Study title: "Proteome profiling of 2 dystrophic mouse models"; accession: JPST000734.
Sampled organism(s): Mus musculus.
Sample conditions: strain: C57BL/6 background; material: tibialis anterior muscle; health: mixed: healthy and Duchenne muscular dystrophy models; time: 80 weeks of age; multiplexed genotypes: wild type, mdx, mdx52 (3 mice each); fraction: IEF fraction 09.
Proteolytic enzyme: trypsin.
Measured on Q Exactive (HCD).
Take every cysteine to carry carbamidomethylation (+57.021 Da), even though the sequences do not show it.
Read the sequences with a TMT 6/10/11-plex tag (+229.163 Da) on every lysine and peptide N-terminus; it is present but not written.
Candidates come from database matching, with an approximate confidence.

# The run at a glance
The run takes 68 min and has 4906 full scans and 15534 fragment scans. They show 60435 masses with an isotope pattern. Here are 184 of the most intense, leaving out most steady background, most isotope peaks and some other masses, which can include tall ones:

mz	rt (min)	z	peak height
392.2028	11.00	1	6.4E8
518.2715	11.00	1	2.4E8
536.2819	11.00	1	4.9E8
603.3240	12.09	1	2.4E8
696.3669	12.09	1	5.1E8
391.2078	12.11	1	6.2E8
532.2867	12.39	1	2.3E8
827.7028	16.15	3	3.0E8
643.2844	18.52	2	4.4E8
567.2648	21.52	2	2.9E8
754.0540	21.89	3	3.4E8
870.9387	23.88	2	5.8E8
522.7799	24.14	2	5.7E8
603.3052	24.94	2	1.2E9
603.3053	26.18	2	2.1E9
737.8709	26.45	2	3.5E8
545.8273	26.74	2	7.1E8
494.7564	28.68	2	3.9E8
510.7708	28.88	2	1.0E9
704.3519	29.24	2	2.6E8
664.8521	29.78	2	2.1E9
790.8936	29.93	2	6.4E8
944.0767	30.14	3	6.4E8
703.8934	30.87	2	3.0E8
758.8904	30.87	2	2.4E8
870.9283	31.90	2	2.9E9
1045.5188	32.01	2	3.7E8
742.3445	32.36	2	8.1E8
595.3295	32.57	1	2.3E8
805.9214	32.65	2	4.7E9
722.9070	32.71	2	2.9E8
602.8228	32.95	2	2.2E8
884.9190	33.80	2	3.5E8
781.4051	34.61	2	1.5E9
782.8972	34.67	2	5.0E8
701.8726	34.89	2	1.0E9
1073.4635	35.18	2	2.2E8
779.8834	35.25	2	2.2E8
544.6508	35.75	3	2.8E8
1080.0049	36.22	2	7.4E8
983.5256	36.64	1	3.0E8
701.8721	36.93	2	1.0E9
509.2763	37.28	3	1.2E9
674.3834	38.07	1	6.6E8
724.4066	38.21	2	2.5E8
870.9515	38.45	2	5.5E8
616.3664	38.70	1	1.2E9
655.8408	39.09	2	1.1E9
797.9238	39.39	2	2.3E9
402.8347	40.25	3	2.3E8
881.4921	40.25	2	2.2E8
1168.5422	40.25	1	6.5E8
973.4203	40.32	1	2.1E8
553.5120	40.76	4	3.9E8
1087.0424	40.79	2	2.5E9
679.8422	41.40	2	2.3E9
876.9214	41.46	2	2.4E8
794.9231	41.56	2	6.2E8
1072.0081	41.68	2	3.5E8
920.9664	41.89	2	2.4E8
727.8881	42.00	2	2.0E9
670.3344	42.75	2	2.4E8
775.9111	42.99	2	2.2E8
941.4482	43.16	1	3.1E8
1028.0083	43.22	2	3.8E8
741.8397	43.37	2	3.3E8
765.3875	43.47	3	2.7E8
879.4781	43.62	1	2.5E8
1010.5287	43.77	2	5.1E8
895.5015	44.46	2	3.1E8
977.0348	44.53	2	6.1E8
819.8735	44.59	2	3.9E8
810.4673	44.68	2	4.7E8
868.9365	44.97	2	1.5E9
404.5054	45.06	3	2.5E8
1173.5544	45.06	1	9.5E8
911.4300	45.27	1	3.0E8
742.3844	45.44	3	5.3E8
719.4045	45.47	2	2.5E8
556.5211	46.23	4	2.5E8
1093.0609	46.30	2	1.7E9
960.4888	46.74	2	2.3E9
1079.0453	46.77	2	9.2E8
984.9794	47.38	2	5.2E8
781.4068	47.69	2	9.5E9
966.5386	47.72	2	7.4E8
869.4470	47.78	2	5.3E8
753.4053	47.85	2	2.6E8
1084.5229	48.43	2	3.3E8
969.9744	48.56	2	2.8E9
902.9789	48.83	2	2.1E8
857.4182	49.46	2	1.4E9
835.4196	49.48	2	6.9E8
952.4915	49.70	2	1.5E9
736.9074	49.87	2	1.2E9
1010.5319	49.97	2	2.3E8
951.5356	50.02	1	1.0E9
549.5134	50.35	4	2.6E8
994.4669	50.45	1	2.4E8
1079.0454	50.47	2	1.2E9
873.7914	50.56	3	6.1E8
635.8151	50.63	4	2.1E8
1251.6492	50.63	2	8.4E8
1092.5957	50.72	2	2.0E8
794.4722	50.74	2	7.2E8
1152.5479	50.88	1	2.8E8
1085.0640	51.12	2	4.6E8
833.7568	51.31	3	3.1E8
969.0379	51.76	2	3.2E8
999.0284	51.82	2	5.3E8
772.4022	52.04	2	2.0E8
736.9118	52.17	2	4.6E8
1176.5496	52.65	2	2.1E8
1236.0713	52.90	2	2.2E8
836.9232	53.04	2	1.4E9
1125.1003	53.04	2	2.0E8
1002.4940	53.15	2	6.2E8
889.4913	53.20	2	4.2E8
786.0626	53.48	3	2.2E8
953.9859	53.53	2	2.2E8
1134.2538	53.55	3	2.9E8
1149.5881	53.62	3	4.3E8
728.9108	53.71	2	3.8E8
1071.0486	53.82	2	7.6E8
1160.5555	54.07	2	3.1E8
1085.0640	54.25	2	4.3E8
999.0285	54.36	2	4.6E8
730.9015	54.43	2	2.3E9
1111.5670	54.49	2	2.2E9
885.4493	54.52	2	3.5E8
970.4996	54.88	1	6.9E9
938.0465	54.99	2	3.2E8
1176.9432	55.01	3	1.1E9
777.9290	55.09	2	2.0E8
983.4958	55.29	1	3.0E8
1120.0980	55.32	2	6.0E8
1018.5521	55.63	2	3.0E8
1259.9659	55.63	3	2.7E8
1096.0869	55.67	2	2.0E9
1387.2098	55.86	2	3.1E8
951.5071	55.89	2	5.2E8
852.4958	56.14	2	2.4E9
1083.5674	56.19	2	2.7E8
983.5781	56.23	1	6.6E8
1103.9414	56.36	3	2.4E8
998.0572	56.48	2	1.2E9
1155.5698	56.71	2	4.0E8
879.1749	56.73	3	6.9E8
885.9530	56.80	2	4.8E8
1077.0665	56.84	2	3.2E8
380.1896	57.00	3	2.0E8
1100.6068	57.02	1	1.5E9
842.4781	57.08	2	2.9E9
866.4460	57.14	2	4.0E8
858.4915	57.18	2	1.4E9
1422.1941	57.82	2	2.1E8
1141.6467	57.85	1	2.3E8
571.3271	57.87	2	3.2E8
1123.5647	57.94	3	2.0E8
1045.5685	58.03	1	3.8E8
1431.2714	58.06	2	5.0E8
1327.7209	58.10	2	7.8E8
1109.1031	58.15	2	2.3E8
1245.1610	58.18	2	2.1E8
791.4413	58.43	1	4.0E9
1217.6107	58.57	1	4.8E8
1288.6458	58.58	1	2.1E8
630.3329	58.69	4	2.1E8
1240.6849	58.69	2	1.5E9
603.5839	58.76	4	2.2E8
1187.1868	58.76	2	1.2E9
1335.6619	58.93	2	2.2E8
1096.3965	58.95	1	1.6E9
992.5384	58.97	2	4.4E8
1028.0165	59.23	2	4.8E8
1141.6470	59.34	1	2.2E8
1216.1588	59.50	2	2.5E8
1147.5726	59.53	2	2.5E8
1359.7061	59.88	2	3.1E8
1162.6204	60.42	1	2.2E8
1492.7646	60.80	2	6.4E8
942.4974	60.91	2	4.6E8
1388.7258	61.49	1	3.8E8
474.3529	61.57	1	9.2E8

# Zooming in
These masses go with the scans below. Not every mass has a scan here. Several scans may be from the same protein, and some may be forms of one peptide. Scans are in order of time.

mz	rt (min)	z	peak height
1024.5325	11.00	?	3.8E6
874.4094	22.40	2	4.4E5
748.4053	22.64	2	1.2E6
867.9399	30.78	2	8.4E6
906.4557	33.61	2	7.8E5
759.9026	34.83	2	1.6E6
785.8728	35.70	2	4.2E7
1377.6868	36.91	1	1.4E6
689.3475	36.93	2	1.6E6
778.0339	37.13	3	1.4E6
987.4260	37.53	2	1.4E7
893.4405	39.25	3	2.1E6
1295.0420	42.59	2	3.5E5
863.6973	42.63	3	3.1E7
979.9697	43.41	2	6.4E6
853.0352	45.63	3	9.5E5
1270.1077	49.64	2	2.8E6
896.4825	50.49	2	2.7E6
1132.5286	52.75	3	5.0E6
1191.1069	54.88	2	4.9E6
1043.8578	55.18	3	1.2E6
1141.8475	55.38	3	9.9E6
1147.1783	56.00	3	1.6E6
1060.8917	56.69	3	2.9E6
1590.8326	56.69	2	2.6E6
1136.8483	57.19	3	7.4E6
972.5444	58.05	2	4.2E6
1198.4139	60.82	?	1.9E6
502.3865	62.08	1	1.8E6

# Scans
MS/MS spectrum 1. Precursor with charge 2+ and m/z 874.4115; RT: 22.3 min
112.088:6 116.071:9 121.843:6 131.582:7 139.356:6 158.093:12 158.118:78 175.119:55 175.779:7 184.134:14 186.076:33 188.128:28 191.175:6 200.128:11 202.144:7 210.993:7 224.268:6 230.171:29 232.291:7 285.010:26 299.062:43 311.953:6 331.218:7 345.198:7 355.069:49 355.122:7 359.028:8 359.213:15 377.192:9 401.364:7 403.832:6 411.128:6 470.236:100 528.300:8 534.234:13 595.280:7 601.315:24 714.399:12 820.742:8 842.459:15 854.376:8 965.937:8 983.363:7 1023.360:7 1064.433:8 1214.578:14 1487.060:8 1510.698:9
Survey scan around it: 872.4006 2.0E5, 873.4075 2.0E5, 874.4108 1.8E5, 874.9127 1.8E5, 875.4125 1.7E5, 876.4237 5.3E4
Matches: {"ENQLQQEDPM[Oxidation]DR": "confident, 99%"}
Explained peaks:
- 112.088: immonium R-NH3
- 158.093: y1-NH3
- 175.119: y1
- 230.171: intact tag
- 331.218: a1
- 359.213: b1
- 470.236: y4-CH4SO
- 534.234: y4
- 601.315: b3
- 714.399: b4
- 842.459: b5
- 1214.578: b8

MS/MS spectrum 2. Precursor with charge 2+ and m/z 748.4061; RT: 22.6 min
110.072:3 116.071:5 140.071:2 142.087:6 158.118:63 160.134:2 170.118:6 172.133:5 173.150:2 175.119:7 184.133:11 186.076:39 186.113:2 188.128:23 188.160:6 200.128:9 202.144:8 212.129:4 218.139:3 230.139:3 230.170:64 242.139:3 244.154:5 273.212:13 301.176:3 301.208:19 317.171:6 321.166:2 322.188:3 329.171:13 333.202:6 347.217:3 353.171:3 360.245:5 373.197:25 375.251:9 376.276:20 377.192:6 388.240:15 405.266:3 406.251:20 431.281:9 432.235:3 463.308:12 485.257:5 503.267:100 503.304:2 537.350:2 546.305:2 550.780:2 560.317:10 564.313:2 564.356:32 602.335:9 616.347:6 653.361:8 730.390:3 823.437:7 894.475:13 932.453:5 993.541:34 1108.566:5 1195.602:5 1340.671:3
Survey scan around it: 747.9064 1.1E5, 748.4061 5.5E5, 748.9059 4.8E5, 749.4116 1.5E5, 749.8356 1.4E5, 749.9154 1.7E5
Matches: {"ASN[Deamidated]VAGSDTSK": "confident, 99%"}
Explained peaks:
- 230.170: intact tag
- 273.212: a1
- 301.208: b1
- 360.245: a2
- 376.276: y1
- 388.240: b2
- 463.308: y2
- 485.257: b3-H2O
- 503.267: b3
- 564.356: y3
- 602.335: b4
- 730.390: b6
- 823.437: y6
- 894.475: y7
- 932.453: b8
- 993.541: y8
- 1108.566: y9
- 1195.602: y10

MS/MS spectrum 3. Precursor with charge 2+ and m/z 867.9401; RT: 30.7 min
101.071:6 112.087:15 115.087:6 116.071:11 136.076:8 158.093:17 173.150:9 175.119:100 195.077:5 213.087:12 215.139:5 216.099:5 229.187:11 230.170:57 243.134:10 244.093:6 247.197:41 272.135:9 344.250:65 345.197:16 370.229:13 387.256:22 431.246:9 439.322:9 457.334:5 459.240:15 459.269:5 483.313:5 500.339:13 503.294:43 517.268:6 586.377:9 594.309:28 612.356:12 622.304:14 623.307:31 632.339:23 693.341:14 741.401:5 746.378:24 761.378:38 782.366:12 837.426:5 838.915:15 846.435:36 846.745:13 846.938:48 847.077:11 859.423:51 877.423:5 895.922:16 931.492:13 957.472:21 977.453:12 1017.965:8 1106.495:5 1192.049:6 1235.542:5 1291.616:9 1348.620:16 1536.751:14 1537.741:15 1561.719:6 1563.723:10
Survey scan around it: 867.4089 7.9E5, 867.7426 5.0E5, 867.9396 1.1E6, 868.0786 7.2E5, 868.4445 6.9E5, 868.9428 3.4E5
Matches: {"R[Deamidated]LEETDESQLER": "fairly confident, 90%"}
Explained peaks:
- 101.071: immonium Q
- 112.087: immonium R-NH3
- 158.093: y1-NH3
- 175.119: y1
- 230.170: intact tag
- 387.256: b1
- 483.313: b2-NH3
- 500.339: b2
- 612.356: b3-NH3
- 632.339: y5
- 741.401: b4-NH3
- 761.378: y6
- 859.423: p-NH3 2+
- 957.472: b6-NH3
- 977.453: y8
- 1106.495: y9
- 1235.542: y10
- 1348.620: y11

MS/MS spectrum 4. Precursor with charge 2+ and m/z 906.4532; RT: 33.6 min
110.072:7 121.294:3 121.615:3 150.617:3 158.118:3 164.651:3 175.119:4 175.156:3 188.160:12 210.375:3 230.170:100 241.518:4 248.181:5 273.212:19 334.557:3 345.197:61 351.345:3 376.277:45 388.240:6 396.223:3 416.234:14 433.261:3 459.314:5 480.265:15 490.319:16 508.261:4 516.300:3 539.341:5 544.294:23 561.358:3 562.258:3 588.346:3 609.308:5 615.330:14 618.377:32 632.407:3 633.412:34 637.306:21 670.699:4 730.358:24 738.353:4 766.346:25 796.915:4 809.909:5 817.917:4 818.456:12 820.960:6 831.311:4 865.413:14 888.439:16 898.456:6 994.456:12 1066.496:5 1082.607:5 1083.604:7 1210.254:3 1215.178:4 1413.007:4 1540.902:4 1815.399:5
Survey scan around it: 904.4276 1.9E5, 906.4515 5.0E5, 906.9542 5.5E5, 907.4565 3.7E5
Matches: {"DYEEVEAEGANK": "fairly confident, 90%"}
Explained peaks:
- 230.170: intact tag
- 345.197: b1
- 376.277: y1
- 480.265: a2
- 490.319: y2
- 508.261: b2
- 561.358: y3
- 609.308: a3
- 618.377: y4
- 637.306: b3
- 738.353: a4
- 766.346: b4
- 818.456: y6
- 865.413: b5
- 994.456: b6

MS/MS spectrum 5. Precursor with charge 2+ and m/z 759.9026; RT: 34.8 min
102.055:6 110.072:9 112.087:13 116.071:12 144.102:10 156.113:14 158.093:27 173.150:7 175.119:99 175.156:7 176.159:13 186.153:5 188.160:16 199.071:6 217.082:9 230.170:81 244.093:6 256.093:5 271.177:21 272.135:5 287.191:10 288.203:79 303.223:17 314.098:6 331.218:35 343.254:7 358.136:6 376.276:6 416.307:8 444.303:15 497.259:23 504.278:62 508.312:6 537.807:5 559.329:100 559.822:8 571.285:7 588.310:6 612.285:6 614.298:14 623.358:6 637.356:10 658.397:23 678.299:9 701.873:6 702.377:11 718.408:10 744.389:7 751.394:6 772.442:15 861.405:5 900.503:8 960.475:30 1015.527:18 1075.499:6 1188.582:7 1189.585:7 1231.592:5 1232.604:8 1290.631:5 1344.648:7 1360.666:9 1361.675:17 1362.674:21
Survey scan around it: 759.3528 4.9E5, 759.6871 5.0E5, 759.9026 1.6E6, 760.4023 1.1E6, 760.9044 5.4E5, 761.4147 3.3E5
Matches: {"TLDVNQDSELR": "confident, 99%"}
Explained peaks:
- 102.055: immonium E
- 112.087: immonium R-NH3
- 158.093: y1-NH3
- 175.119: y1
- 199.071: int. SE-H2O
- 217.082: int. SE
- 230.170: intact tag
- 244.093: int. QD
- 271.177: y2-NH3
- 288.203: y2
- 303.223: a1
- 331.218: b1
- 358.136: int. NQD
- 416.307: a2
- 444.303: b2
- 504.278: y4
- 559.329: b3
- 658.397: b4
- 751.394: p-NH3 2+
- 772.442: b5
- 861.405: y7
- 900.503: b6
- 960.475: y8
- 1015.527: b7
- 1075.499: y9
- 1188.582: y10
- 1189.585: y10 isotope
- 1231.592: b9
- 1232.604: b9 isotope

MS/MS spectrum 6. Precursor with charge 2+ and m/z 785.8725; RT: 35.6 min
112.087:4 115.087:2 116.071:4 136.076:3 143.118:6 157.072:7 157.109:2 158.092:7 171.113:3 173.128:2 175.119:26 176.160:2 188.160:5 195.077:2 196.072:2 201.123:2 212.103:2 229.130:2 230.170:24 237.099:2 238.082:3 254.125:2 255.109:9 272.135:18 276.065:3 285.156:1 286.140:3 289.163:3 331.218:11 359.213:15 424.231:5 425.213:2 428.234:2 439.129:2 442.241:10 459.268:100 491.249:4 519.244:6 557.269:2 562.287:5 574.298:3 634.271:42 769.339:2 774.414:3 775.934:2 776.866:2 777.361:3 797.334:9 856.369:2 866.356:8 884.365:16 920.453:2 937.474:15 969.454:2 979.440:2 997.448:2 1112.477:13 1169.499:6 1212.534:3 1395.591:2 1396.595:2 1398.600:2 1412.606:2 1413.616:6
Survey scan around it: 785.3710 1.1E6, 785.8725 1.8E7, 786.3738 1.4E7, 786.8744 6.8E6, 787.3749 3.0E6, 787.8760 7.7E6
Matches: {"ECDYSIDGINR": "confident, 99%"}
Explained peaks:
- 112.087: immonium R-NH3
- 136.076: immonium Y
- 143.118: int. GI-CO
- 157.109: y1-H2O
- 158.092: y1-NH3
- 171.113: int. GI
- 173.128: int. SI-CO
- 175.119: y1
- 201.123: int. SI
- 230.170: intact tag
- 272.135: y2-NH3
- 276.065: int. CD
- 285.156: int. GIN
- 286.140: int. IDG
- 289.163: y2
- 331.218: a1
- 359.213: b1
- 439.129: int. CDY
- 442.241: y4-NH3
- 459.268: y4
- 491.249: a2
- 519.244: b2
- 557.269: y5-NH3
- 574.298: y5
- 634.271: b3
- 769.339: a4
- 774.414: y7
- 776.866: p-H2O 2+
- 777.361: p-NH3 2+
- 797.334: b4
- 856.369: a5
- 866.356: b5-H2O
- 884.365: b5
- 920.453: y8-NH3
- 937.474: y8
- 969.454: a6
- 979.440: b6-H2O
- 997.448: b6
- 1112.477: b7
- 1169.499: b8
- 1212.534: y10

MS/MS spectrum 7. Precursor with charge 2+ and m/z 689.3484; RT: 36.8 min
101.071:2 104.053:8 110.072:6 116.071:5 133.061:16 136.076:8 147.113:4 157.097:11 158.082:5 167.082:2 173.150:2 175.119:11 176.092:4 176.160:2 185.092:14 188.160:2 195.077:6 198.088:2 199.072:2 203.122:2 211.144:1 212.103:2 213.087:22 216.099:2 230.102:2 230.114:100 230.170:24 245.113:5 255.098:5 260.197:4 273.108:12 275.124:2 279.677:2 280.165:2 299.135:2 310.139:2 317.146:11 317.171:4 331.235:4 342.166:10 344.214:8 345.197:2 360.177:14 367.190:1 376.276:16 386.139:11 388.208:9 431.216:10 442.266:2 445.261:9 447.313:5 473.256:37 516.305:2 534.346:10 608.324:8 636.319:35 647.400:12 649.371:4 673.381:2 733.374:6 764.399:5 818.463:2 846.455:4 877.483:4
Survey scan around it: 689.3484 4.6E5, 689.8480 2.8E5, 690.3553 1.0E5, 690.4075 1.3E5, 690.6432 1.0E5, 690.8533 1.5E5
Matches: {"NEYPLSQSPN": "confident, 99%"}
Explained peaks:
- 101.071: immonium Q
- 133.061: y1
- 136.076: immonium Y
- 157.097: int. SP-CO
- 167.082: int. SP-H2O
- 185.092: int. SP
- 198.088: int. SQ-H2O
- 211.144: int. PL
- 212.103: y2-H2O
- 213.087: y2-NH3
- 216.099: int. SQ
- 230.114: y2
- 230.170: intact tag
- 299.135: y3-H2O
- 317.146: y3
- 344.214: b1
- 445.261: a2
- 473.256: b2
- 608.324: a3
- 636.319: b3
- 733.374: b4
- 818.463: a5
- 846.455: b5

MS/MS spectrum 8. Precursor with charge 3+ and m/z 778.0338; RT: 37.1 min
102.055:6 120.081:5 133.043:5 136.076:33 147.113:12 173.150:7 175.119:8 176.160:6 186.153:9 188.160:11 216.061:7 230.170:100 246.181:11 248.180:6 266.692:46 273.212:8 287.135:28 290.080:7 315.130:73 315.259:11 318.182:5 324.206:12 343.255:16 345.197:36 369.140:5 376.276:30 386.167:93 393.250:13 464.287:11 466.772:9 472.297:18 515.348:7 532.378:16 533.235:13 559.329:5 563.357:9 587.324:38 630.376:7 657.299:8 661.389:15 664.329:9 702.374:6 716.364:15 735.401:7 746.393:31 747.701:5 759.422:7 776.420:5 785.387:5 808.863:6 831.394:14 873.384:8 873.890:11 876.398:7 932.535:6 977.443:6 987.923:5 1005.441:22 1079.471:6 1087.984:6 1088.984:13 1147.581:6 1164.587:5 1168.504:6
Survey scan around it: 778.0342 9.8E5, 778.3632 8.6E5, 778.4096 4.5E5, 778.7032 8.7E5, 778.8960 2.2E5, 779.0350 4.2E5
Matches: no peptide assigned

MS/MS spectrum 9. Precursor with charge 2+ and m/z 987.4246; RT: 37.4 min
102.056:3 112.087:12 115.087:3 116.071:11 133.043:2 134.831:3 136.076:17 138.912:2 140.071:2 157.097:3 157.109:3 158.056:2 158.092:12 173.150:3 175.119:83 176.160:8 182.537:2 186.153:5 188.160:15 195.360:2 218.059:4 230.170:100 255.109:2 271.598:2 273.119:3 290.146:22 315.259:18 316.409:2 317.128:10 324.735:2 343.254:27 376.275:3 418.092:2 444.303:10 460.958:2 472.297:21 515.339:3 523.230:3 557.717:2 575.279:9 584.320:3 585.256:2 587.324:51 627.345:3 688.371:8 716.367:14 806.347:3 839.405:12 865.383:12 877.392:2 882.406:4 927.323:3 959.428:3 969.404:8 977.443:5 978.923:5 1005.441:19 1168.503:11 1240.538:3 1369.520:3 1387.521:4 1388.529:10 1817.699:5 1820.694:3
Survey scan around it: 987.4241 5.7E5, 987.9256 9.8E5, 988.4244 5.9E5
Matches: {"LEDECEYACGVEDR": "confident, 99%"}
Explained peaks:
- 102.056: immonium E
- 112.087: immonium R-NH3
- 133.043: immonium C(cam)
- 136.076: immonium Y
- 157.097: int. GV
- 157.109: y1-H2O
- 158.092: y1-NH3
- 175.119: y1
- 218.059: int. CG
- 230.170: intact tag
- 273.119: y2-NH3
- 290.146: y2
- 315.259: a1
- 317.128: int. CGV
- 343.254: b1
- 444.303: a2
- 472.297: b2
- 575.279: y5
- 587.324: b3
- 688.371: a4
- 716.367: b4
- 806.347: y7
- 969.404: y8
- 977.443: a6
- 1005.441: b6
- 1168.503: b7
- 1369.520: y11-H2O
- 1387.521: y11

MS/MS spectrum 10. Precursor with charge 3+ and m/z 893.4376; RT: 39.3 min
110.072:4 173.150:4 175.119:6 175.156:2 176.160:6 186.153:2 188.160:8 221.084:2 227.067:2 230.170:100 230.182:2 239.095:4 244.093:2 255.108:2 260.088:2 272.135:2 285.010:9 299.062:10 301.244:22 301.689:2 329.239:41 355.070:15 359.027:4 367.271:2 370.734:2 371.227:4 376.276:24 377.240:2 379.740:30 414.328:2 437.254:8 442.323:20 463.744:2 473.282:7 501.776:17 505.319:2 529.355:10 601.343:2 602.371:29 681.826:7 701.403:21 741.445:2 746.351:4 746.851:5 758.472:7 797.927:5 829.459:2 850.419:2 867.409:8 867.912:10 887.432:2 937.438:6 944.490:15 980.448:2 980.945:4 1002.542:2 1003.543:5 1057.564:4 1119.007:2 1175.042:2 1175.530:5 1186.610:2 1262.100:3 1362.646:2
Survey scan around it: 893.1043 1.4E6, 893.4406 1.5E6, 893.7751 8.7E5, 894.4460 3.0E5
Matches: {"VISGDQDLEENMDEDRPEK picked at isotope +1": "fairly confident, 85%"}
Explained peaks:
- 230.170: intact tag
- 244.093: int. DQ
- 260.088: int. SGD
- 272.135: int. DR
- 301.244: a1
- 301.689: y3 2+
- 329.239: b1
- 370.734: y4-H2O 2+
- 371.227: y4-NH3 2+
- 376.276: y1
- 379.740: y4 2+
- 414.328: a2
- 437.254: y5 2+
- 442.323: b2
- 501.776: y6 2+
- 505.319: y2
- 529.355: b3
- 602.371: y3
- 681.826: y9 2+
- 701.403: b5
- 741.445: y4-NH3
- 746.351: y10 2+
- 746.851: y10 2+ isotope
- 758.472: y4
- 829.459: b6
- 867.409: y12 2+
- 867.912: y12 2+ isotope
- 887.432: p-NH3 3+
- 944.490: b7
- 980.448: y14-NH3 2+
- 980.945: y14-NH3 2+ isotope
- 1002.542: y6
- 1003.543: y6 isotope
- 1057.564: b8
- 1175.042: y18 2+
- 1186.610: b9
- 1362.646: y9

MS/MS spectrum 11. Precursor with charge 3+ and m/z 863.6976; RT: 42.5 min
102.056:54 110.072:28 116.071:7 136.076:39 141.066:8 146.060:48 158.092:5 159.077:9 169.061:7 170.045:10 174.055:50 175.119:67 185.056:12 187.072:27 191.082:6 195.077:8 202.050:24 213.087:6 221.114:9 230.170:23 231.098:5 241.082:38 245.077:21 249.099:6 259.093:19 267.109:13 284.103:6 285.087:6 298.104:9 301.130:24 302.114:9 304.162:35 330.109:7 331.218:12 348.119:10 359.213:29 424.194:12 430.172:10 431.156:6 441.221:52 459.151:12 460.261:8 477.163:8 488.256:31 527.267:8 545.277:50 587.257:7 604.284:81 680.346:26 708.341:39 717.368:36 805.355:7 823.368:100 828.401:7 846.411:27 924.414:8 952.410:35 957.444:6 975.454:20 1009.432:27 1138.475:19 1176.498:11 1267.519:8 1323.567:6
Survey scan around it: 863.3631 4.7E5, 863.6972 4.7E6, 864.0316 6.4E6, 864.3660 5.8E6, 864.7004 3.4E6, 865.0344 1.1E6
Matches: {"EEGYDEGEEEW[Dioxidation]EEIYHER": "fairly confident, 90%"}
Explained peaks:
- 102.056: immonium E
- 110.072: immonium H
- 136.076: immonium Y
- 158.092: y1-NH3
- 159.077: int. EG-CO
- 169.061: int. EG-H2O
- 175.119: y1
- 187.072: int. EG
- 221.114: y3 2+
- 230.170: intact tag
- 231.098: int. EE-CO
- 241.082: int. EE-H2O
- 245.077: int. DE
- 249.099: int. HE-H2O
- 259.093: int. EE
- 267.109: int. HE
- 301.130: int. YH
- 304.162: y2
- 330.109: int. EW[Dioxidation]-H2O
- 331.218: a1
- 348.119: int. EW[Dioxidation]
- 359.213: b1
- 424.194: y3-NH3
- 430.172: int. YHE
- 441.221: y3
- 459.151: int. EEW[Dioxidation]-H2O
- 460.261: a2
- 477.163: int. EEW[Dioxidation]
- 488.256: b2
- 527.267: b3-H2O
- 545.277: b3
- 587.257: y4-NH3
- 604.284: y4
- 680.346: a4
- 708.341: b4
- 717.368: y5
- 805.355: b5-H2O
- 823.368: b5
- 828.401: y6-H2O
- 846.411: y6
- 924.414: a6
- 952.410: b6
- 957.444: y7-H2O
- 975.454: y7
- 1009.432: b7
- 1138.475: b8
- 1176.498: y8-NH3
- 1267.519: b9

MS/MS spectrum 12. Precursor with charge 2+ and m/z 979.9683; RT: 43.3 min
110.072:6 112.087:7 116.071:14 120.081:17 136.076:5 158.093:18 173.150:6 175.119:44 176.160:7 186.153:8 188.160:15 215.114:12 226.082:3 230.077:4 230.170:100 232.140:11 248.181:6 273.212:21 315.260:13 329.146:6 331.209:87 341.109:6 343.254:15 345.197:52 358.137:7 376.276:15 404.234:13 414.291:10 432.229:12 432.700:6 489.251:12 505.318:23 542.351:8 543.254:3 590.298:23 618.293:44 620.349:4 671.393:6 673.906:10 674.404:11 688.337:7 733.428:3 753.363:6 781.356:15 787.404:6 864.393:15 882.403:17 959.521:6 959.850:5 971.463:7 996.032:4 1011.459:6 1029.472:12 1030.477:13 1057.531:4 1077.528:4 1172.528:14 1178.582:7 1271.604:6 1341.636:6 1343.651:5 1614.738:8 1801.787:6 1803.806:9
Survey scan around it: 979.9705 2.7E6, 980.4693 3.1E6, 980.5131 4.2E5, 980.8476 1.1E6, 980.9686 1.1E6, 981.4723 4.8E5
Matches: {"DSGEYTFE[Methyl]VQNDVGR": "fairly confident, 90%"}
Explained peaks:
- 112.087: immonium R-NH3
- 120.081: immonium F
- 136.076: immonium Y
- 158.093: y1-NH3
- 175.119: y1
- 215.114: y2-NH3
- 230.077: int. ND
- 230.170: intact tag
- 232.140: y2
- 329.146: int. NDV
- 331.209: y3
- 345.197: b1
- 358.137: int. QND
- 404.234: a2
- 432.229: b2
- 489.251: b3
- 543.254: y5-NH3
- 590.298: a4
- 618.293: b4
- 688.337: y6
- 753.363: a5
- 781.356: b5
- 787.404: y7
- 864.393: b6-H2O
- 882.403: b6
- 971.463: p-NH3 2+
- 1011.459: b7-H2O
- 1029.472: b7
- 1030.477: b7 isotope
- 1077.528: y9
- 1172.528: b8
- 1178.582: y10
- 1271.604: b9
- 1341.636: y11
- 1614.738: y14

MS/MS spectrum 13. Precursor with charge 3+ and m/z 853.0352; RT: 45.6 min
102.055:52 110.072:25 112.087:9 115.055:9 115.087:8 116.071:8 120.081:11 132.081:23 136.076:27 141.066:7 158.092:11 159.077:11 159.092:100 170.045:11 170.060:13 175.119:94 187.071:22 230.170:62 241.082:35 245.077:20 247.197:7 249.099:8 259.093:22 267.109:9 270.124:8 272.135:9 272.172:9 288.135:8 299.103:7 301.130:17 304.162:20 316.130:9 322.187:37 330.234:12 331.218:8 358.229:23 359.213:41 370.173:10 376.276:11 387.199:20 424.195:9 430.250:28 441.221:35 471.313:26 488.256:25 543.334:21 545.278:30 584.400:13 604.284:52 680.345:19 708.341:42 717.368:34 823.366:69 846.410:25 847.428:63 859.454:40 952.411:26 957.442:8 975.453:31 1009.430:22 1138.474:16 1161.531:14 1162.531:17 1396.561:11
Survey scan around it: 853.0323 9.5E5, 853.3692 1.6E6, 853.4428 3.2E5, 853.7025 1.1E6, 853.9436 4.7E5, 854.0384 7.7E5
Relative to scan 11, the neutral mass is about 31.99 Da lighter. Shared peaks include scan 11's b8, y1, y2, y3, y4, y5, y6 and y7.
Matches: {"EEGYDEGEEEWEEIYHER": "confident, 99%"}
Explained peaks:
- 102.055: immonium E
- 110.072: immonium H
- 112.087: immonium R-NH3
- 136.076: immonium Y
- 158.092: y1-NH3
- 159.077: int. EG-CO
- 159.092: immonium W
- 175.119: y1
- 187.071: int. EG
- 230.170: intact tag
- 241.082: int. EE-H2O
- 245.077: int. DE
- 249.099: int. HE-H2O
- 259.093: int. EE
- 267.109: int. HE
- 288.135: int. EW-CO
- 301.130: int. YH
- 304.162: y2
- 316.130: int. EW
- 331.218: a1
- 359.213: b1
- 424.195: y3-NH3
- 441.221: y3
- 488.256: b2
- 545.278: b3
- 604.284: y4
- 680.345: a4
- 708.341: b4
- 717.368: y5
- 823.366: b5
- 846.410: y6
- 952.411: b6
- 957.442: y7-H2O
- 975.453: y7
- 1009.430: b7
- 1138.474: b8
- 1161.531: y8
- 1162.531: y8 isotope
- 1396.561: b10

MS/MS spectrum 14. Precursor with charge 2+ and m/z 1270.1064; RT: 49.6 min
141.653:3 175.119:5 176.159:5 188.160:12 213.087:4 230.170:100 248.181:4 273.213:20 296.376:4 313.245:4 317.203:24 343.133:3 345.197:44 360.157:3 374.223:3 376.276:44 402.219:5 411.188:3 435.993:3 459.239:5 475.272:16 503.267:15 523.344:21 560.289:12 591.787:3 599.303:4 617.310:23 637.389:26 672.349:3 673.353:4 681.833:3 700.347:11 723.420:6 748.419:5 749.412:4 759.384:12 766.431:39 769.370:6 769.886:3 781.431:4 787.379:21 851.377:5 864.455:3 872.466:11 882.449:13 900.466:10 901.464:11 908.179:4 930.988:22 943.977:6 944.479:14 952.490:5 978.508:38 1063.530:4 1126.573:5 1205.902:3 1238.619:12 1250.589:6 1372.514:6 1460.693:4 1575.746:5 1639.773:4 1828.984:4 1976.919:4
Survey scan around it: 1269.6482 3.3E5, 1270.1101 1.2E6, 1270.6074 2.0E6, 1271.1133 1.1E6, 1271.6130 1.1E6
Matches: {"DGTGGM[Oxidation]SIYGETFPDENFK": "confident, 99%"}
Explained peaks:
- 213.087: int. PD
- 230.170: intact tag
- 317.203: a1
- 345.197: b1
- 360.157: int. FPD
- 374.223: a2
- 376.276: y1
- 402.219: b2
- 475.272: a3
- 503.267: b3
- 523.344: y2
- 560.289: b4
- 599.303: b5-H2O
- 617.310: b5
- 637.389: y3
- 700.347: b6-CH4SO
- 748.419: y4-H2O
- 766.431: y4
- 787.379: b7-CH4SO
- 851.377: b7
- 900.466: b8-CH4SO
- 901.464: b8-CH4SO isotope
- 978.508: y6
- 1063.530: b9-CH4SO
- 1575.746: y11

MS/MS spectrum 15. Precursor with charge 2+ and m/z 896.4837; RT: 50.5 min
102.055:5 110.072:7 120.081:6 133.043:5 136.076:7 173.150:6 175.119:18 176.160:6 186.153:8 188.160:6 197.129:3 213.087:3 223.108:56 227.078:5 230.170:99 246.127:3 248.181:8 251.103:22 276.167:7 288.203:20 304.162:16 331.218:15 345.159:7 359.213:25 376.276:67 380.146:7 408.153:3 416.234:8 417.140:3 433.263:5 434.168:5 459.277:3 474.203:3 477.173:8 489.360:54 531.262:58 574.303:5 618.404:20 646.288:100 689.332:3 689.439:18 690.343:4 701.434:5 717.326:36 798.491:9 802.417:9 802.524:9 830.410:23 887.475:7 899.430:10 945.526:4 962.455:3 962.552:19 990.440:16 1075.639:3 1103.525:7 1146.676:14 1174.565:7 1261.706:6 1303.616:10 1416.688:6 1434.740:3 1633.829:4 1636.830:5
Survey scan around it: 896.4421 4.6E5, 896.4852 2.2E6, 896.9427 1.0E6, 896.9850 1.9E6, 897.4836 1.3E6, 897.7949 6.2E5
Matches: {"EGDDAICLAELK": "confident, 99%"}
Explained peaks:
- 102.055: immonium E
- 133.043: immonium C(cam)
- 230.170: intact tag
- 331.218: a1
- 345.159: int. AIC
- 359.213: b1
- 376.276: y1
- 416.234: b2
- 474.203: int. CLAE
- 489.360: y2
- 531.262: b3
- 618.404: y3
- 646.288: b4
- 689.332: a5
- 689.439: y4
- 717.326: b5
- 802.417: a6
- 802.524: y5
- 830.410: b6
- 887.475: p-H2O 2+
- 945.526: y6-NH3
- 962.552: y6
- 990.440: b7
- 1075.639: y7
- 1103.525: b8
- 1146.676: y8
- 1174.565: b9
- 1261.706: y9
- 1303.616: b10
- 1416.688: b11

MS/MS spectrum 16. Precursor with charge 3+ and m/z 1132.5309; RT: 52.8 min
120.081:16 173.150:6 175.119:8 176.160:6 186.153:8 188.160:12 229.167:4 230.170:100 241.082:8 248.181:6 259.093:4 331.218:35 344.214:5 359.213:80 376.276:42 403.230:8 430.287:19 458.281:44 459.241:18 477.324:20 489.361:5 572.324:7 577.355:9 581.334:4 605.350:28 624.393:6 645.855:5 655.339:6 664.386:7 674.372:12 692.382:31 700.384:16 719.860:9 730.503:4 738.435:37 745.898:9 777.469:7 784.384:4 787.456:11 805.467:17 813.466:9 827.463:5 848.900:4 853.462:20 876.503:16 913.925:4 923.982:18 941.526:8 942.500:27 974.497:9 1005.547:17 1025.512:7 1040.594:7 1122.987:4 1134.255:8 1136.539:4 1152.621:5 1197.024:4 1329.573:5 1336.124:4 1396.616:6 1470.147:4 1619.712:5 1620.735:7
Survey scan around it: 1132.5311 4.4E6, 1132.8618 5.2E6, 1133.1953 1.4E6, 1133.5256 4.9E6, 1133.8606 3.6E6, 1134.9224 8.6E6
Matches: {"EVFSLAEFCEEEEEERQGDDNFTK": "confident, 99%"}
Explained peaks:
- 120.081: immonium F
- 230.170: intact tag
- 241.082: int. EE-H2O
- 259.093: int. EE
- 331.218: a1
- 359.213: b1
- 376.276: y1
- 430.287: a2
- 458.281: b2
- 477.324: y2
- 577.355: a3
- 605.350: b3
- 624.393: y3
- 655.339: y9 2+
- 664.386: a4
- 674.372: b4-H2O
- 692.382: b4
- 719.860: y10 2+
- 738.435: y4
- 777.469: a5
- 784.384: y11 2+
- 787.456: b5-H2O
- 805.467: b5
- 848.900: y12 2+
- 853.462: y5
- 876.503: b6
- 1005.547: b7
- 1025.512: y7
- 1136.539: y8-NH3
- 1152.621: b8
- 1329.573: b20 2+

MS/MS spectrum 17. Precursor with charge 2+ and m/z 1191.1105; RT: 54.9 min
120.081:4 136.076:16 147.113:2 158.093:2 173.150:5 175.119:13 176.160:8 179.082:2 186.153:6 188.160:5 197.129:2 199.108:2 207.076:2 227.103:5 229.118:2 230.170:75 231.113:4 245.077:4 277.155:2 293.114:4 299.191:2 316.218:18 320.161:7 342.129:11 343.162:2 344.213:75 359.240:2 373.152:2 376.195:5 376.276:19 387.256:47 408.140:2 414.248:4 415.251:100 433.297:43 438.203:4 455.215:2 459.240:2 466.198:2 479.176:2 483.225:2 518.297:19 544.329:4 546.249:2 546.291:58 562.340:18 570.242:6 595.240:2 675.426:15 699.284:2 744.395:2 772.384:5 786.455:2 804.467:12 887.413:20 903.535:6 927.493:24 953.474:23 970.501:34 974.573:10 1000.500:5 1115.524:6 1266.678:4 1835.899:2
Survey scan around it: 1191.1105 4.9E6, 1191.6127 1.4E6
Matches: {"NAMPEDIDEYAVEIEGK": "fairly confident, 90%"}
Explained peaks:
- 136.076: immonium Y
- 199.108: int. PE-CO
- 227.103: int. PE
- 229.118: int. DI
- 230.170: intact tag
- 245.077: int. ED
- 293.114: int. EY
- 316.218: a1
- 342.129: int. PED
- 344.213: b1
- 376.276: y1
- 387.256: a2
- 408.140: int. DEY
- 415.251: b2
- 433.297: y2
- 455.215: int. PEDI
- 479.176: int. DEYA
- 518.297: a3
- 544.329: y3-H2O
- 546.291: b3
- 562.340: y3
- 570.242: int. PEDID
- 675.426: y4
- 699.284: int. PEDIDE
- 744.395: a5
- 772.384: b5
- 786.455: y5-H2O
- 804.467: y5
- 887.413: b6
- 903.535: y6
- 974.573: y7
- 1000.500: b7
- 1115.524: b8
- 1266.678: y9
- 1835.899: y14

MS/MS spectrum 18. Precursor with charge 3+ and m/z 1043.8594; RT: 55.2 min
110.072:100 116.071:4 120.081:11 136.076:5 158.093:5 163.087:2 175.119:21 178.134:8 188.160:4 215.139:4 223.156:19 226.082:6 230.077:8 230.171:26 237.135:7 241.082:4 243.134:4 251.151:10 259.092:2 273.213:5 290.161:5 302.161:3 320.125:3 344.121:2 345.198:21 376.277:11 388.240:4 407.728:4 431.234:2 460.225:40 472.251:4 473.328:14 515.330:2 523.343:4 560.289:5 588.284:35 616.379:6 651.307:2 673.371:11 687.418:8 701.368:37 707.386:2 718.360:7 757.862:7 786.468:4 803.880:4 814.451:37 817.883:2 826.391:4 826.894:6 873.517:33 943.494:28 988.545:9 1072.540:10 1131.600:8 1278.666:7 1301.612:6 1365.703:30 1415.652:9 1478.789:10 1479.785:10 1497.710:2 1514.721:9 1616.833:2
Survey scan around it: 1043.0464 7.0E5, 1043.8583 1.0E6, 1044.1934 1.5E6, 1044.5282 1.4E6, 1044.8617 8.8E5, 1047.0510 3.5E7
Matches: {"DDQILEENDNVHISFE[Methyl]DSVATLQVR": "fairly confident, 90%"}
Explained peaks:
- 110.072: immonium H
- 120.081: immonium F
- 158.093: y1-NH3
- 175.119: y1
- 215.139: int. TL
- 223.156: int. HI-CO
- 230.077: int. ND
- 230.171: intact tag
- 237.135: int. VH
- 241.082: int. EE-H2O
- 243.134: int. LE
- 251.151: int. HI
- 259.092: int. EE
- 344.121: int. NDN
- 345.198: b1
- 460.225: b2
- 515.330: y4
- 560.289: a3
- 588.284: b3
- 616.379: y5
- 673.371: a4
- 687.418: y6
- 701.368: b4
- 814.451: b5
- 817.883: b12-NH3 2+
- 826.391: b12 2+
- 826.894: b12 2+ isotope
- 873.517: y8
- 943.494: b6
- 988.545: y9
- 1072.540: b7
- 1131.600: y10
- 1278.666: y11
- 1301.612: b9
- 1365.703: y12
- 1415.652: b10
- 1478.789: y13
- 1479.785: y13 isotope
- 1514.721: b11

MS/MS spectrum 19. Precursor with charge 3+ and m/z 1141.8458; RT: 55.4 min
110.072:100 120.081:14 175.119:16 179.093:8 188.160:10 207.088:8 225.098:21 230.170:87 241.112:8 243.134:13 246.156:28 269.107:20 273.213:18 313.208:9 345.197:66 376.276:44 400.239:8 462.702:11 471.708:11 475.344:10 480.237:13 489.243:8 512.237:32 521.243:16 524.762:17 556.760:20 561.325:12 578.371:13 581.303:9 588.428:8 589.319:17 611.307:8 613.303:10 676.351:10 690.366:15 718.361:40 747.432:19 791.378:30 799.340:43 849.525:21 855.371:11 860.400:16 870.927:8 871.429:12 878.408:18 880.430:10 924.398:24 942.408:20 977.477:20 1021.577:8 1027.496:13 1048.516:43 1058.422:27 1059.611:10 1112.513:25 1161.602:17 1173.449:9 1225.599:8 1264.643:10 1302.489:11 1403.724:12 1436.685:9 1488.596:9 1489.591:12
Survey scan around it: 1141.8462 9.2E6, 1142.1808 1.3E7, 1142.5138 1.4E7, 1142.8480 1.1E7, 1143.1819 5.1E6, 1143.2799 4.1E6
Matches: {"M[Oxidation]SFEDSVAILEMHSLSVEDSGDYTCEAR": "fairly confident, 90%"}
Explained peaks:
- 110.072: immonium H
- 120.081: immonium F
- 175.119: y1
- 230.170: intact tag
- 246.156: y2
- 400.239: b2-CH4SO
- 611.307: b3
- 676.351: b4-CH4SO
- 791.378: b5-CH4SO
- 799.340: y6
- 855.371: b5
- 878.408: b6-CH4SO
- 924.398: b6-H2O
- 942.408: b6
- 977.477: b7-CH4SO
- 1048.516: b8-CH4SO
- 1058.422: y9
- 1112.513: b8
- 1161.602: b9-CH4SO
- 1173.449: y10
- 1225.599: b9
- 1302.489: y11
- 1403.724: b11-CH4SO
- 1488.596: y13
- 1489.591: y13 isotope

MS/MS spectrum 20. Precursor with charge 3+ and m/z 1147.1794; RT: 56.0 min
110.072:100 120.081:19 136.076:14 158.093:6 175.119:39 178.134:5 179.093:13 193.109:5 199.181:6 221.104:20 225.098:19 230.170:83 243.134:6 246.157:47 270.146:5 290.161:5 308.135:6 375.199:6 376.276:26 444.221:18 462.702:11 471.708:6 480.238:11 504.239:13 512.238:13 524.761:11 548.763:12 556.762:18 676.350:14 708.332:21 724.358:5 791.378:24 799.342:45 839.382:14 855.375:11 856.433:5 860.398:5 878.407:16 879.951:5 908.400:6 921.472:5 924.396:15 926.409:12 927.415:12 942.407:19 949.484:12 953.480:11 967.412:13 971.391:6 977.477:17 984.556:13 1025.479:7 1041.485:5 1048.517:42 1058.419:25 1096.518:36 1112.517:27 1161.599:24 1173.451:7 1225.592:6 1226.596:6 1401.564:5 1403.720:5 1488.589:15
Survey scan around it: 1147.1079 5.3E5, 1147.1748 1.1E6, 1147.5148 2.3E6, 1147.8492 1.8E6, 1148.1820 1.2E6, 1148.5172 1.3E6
Relative to scan 19, the neutral mass is about 16.00 Da heavier. The peaks in common include scan 19's b8, b9, y1, y2, y6, y9, y10 and y13.
Matches: {"M[Oxidation]SFEDSVAILEM[Oxidation]HSLSVEDSGDYTCEAR": "confident, 99%"}
Explained peaks:
- 110.072: immonium H
- 120.081: immonium F
- 136.076: immonium Y
- 158.093: y1-NH3
- 175.119: y1
- 230.170: intact tag
- 246.157: y2
- 375.199: y3
- 676.350: b4-CH4SO
- 791.378: b5-CH4SO
- 799.342: y6
- 855.375: b5
- 878.407: b6-CH4SO
- 924.396: b6-H2O
- 942.407: b6
- 971.391: y8
- 977.477: b7-CH4SO
- 1041.485: b7
- 1048.517: b8-CH4SO
- 1058.419: y9
- 1112.517: b8
- 1161.599: b9-CH4SO
- 1173.451: y10
- 1225.592: b9
- 1226.596: b9 isotope
- 1401.564: y12
- 1403.720: b11-CH4SO
- 1488.589: y13

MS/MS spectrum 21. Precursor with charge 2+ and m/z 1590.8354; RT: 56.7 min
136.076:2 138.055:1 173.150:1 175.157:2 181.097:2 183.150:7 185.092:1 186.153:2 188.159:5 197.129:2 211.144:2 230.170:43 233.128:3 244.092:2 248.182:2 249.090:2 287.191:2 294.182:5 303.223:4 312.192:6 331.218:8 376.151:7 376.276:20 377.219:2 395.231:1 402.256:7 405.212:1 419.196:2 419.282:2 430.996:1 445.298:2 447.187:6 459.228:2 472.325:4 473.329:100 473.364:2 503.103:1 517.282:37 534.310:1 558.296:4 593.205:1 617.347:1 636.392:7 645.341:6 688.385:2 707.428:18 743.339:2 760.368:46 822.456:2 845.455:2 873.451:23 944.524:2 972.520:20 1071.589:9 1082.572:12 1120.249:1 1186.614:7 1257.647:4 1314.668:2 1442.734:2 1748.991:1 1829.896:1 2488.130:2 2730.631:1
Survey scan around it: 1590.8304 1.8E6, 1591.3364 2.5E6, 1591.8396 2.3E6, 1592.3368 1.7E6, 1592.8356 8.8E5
Matches: {"TADQDLVVDAGQPLTM[Oxidation]VVPYDAYPK": "confident, 99%"}
Explained peaks:
- 136.076: immonium Y
- 183.150: int. PL-CO
- 197.129: int. VP
- 211.144: int. PL
- 230.170: intact tag
- 244.092: int. DQ
- 249.090: int. TM[Oxidation]
- 294.182: int. PLT-H2O
- 303.223: a1
- 312.192: int. PLT
- 331.218: b1
- 376.151: int. PYD
- 376.276: y1
- 402.256: b2
- 447.187: int. PYDA
- 459.228: int. PLTM[Oxidation]
- 473.329: y2
- 517.282: b3
- 558.296: int. PLTM[Oxidation]V
- 617.347: a4
- 636.392: y3
- 645.341: b4
- 707.428: y4
- 743.339: b5-NH3
- 760.368: b5
- 822.456: y5
- 845.455: a6
- 873.451: b6
- 944.524: a7
- 972.520: b7
- 1071.589: b8
- 1082.572: y7
- 1186.614: b9
- 1257.647: b10
- 1314.668: b11
- 1442.734: b12

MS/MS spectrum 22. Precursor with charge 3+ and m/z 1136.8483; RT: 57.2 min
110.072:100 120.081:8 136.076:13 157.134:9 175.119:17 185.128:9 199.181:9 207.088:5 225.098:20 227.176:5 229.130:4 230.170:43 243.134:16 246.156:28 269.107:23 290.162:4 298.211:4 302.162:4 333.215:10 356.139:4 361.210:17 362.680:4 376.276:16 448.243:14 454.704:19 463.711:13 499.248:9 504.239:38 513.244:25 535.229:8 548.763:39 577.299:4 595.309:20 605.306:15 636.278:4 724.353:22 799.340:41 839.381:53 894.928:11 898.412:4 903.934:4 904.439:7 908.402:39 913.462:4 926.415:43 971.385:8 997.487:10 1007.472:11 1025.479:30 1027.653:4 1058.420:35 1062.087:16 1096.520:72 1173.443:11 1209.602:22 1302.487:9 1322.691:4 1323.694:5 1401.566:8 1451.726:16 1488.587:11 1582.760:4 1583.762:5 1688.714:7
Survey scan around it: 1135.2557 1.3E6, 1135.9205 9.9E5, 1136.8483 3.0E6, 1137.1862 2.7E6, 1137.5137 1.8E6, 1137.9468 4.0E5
Matches: {"MSFEDSVAILEMHSLSVEDSGDYTCEAR picked at isotope +1": "confident, 99%"}
Explained peaks:
- 110.072: immonium H
- 120.081: immonium F
- 136.076: immonium Y
- 157.134: int. AI-CO
- 175.119: y1
- 185.128: int. AI
- 199.181: int. IL-CO
- 207.088: int. HS-H2O
- 225.098: int. HS
- 227.176: int. IL
- 229.130: y2-NH3
- 230.170: intact tag
- 243.134: int. LE
- 246.156: y2
- 269.107: int. MH
- 298.211: int. AIL
- 333.215: a1
- 356.139: int. MHS
- 361.210: b1
- 448.243: b2
- 535.229: y4
- 577.299: b3-H2O
- 595.309: b3
- 636.278: y5
- 724.353: b4
- 799.340: y6
- 839.381: b5
- 894.928: b14-H2O 2+
- 898.412: a6
- 903.934: b14 2+
- 904.439: b14 2+ isotope
- 908.402: b6-H2O
- 926.415: b6
- 971.385: y8
- 997.487: a7
- 1007.472: b7-H2O
- 1025.479: b7
- 1058.420: y9
- 1096.520: b8
- 1173.443: y10
- 1209.602: b9
- 1302.487: y11
- 1322.691: b10
- 1323.694: b10 isotope
- 1401.566: y12
- 1451.726: b11
- 1488.587: y13
- 1582.760: b12
- 1583.762: b12 isotope
- 1688.714: y15

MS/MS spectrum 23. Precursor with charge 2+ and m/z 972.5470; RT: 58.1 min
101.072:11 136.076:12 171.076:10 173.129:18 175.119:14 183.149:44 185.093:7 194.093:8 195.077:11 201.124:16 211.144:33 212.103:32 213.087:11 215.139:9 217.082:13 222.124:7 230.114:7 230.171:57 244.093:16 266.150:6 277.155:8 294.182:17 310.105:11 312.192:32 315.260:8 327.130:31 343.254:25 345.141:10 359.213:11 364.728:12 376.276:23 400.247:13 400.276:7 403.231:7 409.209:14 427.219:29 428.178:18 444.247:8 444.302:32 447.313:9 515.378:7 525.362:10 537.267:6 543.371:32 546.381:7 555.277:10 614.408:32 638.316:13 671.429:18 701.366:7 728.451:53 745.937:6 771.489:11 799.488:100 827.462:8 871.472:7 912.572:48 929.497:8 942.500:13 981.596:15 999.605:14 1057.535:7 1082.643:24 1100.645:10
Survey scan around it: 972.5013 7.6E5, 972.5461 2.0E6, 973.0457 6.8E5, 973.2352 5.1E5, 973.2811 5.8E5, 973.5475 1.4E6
Matches: {"LTVAGGAISTPLTDQTVA": "confident, 99%"}
Explained peaks:
- 101.072: immonium Q
- 230.171: intact tag
- 294.182: int. TPL-H2O
- 312.192: int. TPL
- 315.260: a1
- 327.130: int. TDQ-H2O
- 343.254: b1
- 345.141: int. TDQ
- 427.219: int. PLTD
- 444.302: b2
- 515.378: a3
- 525.362: b3-H2O
- 543.371: b3
- 555.277: int. PLTDQ
- 614.408: b4
- 671.429: b5
- 728.451: b6
- 771.489: a7
- 799.488: b7
- 912.572: b8
- 981.596: b9-H2O
- 999.605: b9
- 1082.643: b10-H2O
- 1100.645: b10

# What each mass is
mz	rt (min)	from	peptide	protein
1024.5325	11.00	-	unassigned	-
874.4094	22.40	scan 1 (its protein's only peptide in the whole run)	ENQLQQEDPM[Oxidation]DR	a variant or close relative of Rabgap1 (rests on one peptide)
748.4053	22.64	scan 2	ASN[Deamidated]VAGSDTSK	Ttn
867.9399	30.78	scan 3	R[Deamidated]LEETDESQLER	Ttn
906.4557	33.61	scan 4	DYEEVEAEGANK	Pgm1
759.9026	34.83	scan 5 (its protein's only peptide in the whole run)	TLDVNQDSELR	S100a13 (rests on one peptide)
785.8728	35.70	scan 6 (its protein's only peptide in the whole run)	ECDYSIDGINR	Tln2 (rests on one peptide)
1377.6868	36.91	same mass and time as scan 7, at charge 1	NEYPLSQSPN	Ttn
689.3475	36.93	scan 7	NEYPLSQSPN	Ttn
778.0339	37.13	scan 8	unassigned	-
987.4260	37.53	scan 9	LEDECEYACGVEDR	Ttn
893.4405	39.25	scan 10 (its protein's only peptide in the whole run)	VISGDQDLEENMDEDRPEK picked at isotope +1	Nudcd1 (rests on one peptide)
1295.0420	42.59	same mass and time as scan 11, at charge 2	EEGYDEGEEEW[Dioxidation]EEIYHER	Ttn
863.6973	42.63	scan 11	EEGYDEGEEEW[Dioxidation]EEIYHER	Ttn
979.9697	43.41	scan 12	DSGEYTFE[Methyl]VQNDVGR	Ttn
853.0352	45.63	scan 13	EEGYDEGEEEWEEIYHER	Ttn
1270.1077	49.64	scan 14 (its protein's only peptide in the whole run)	DGTGGM[Oxidation]SIYGETFPDENFK	Ppic (rests on one peptide)
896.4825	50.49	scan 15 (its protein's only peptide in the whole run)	EGDDAICLAELK	Kcnma1 (rests on one peptide)
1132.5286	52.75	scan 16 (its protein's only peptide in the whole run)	EVFSLAEFCEEEEEERQGDDNFTK	Fam114a2 (rests on one peptide)
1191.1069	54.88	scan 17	NAMPEDIDEYAVEIEGK	Ttn
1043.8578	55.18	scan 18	DDQILEENDNVHISFE[Methyl]DSVATLQVR	Ttn
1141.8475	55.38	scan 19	M[Oxidation]SFEDSVAILEMHSLSVEDSGDYTCEAR	Ttn
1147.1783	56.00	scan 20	M[Oxidation]SFEDSVAILEM[Oxidation]HSLSVEDSGDYTCEAR	Ttn
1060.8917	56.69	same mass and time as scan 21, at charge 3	TADQDLVVDAGQPLTM[Oxidation]VVPYDAYPK	Ttn
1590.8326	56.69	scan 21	TADQDLVVDAGQPLTM[Oxidation]VVPYDAYPK	Ttn
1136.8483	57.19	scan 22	MSFEDSVAILEMHSLSVEDSGDYTCEAR picked at isotope +1	Ttn
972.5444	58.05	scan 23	LTVAGGAISTPLTDQTVA	Ttn
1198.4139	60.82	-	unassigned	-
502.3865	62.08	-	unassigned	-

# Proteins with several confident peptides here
- Scans 2, 3, 7, 9, 11, 12, 13, 17, 18, 19, 20, 21, 22 and 23: 11 peptides of Titin (Ttn, A2ASS6). These scans cover residues 1448-1459, 2621-2638, 5533-5547, 5972-5996, 7851-7860, 8242-8269, 9308-9318, 10017-10034, 13157-13173, 14675-14688 and 14793-14817 of its 35213 residues.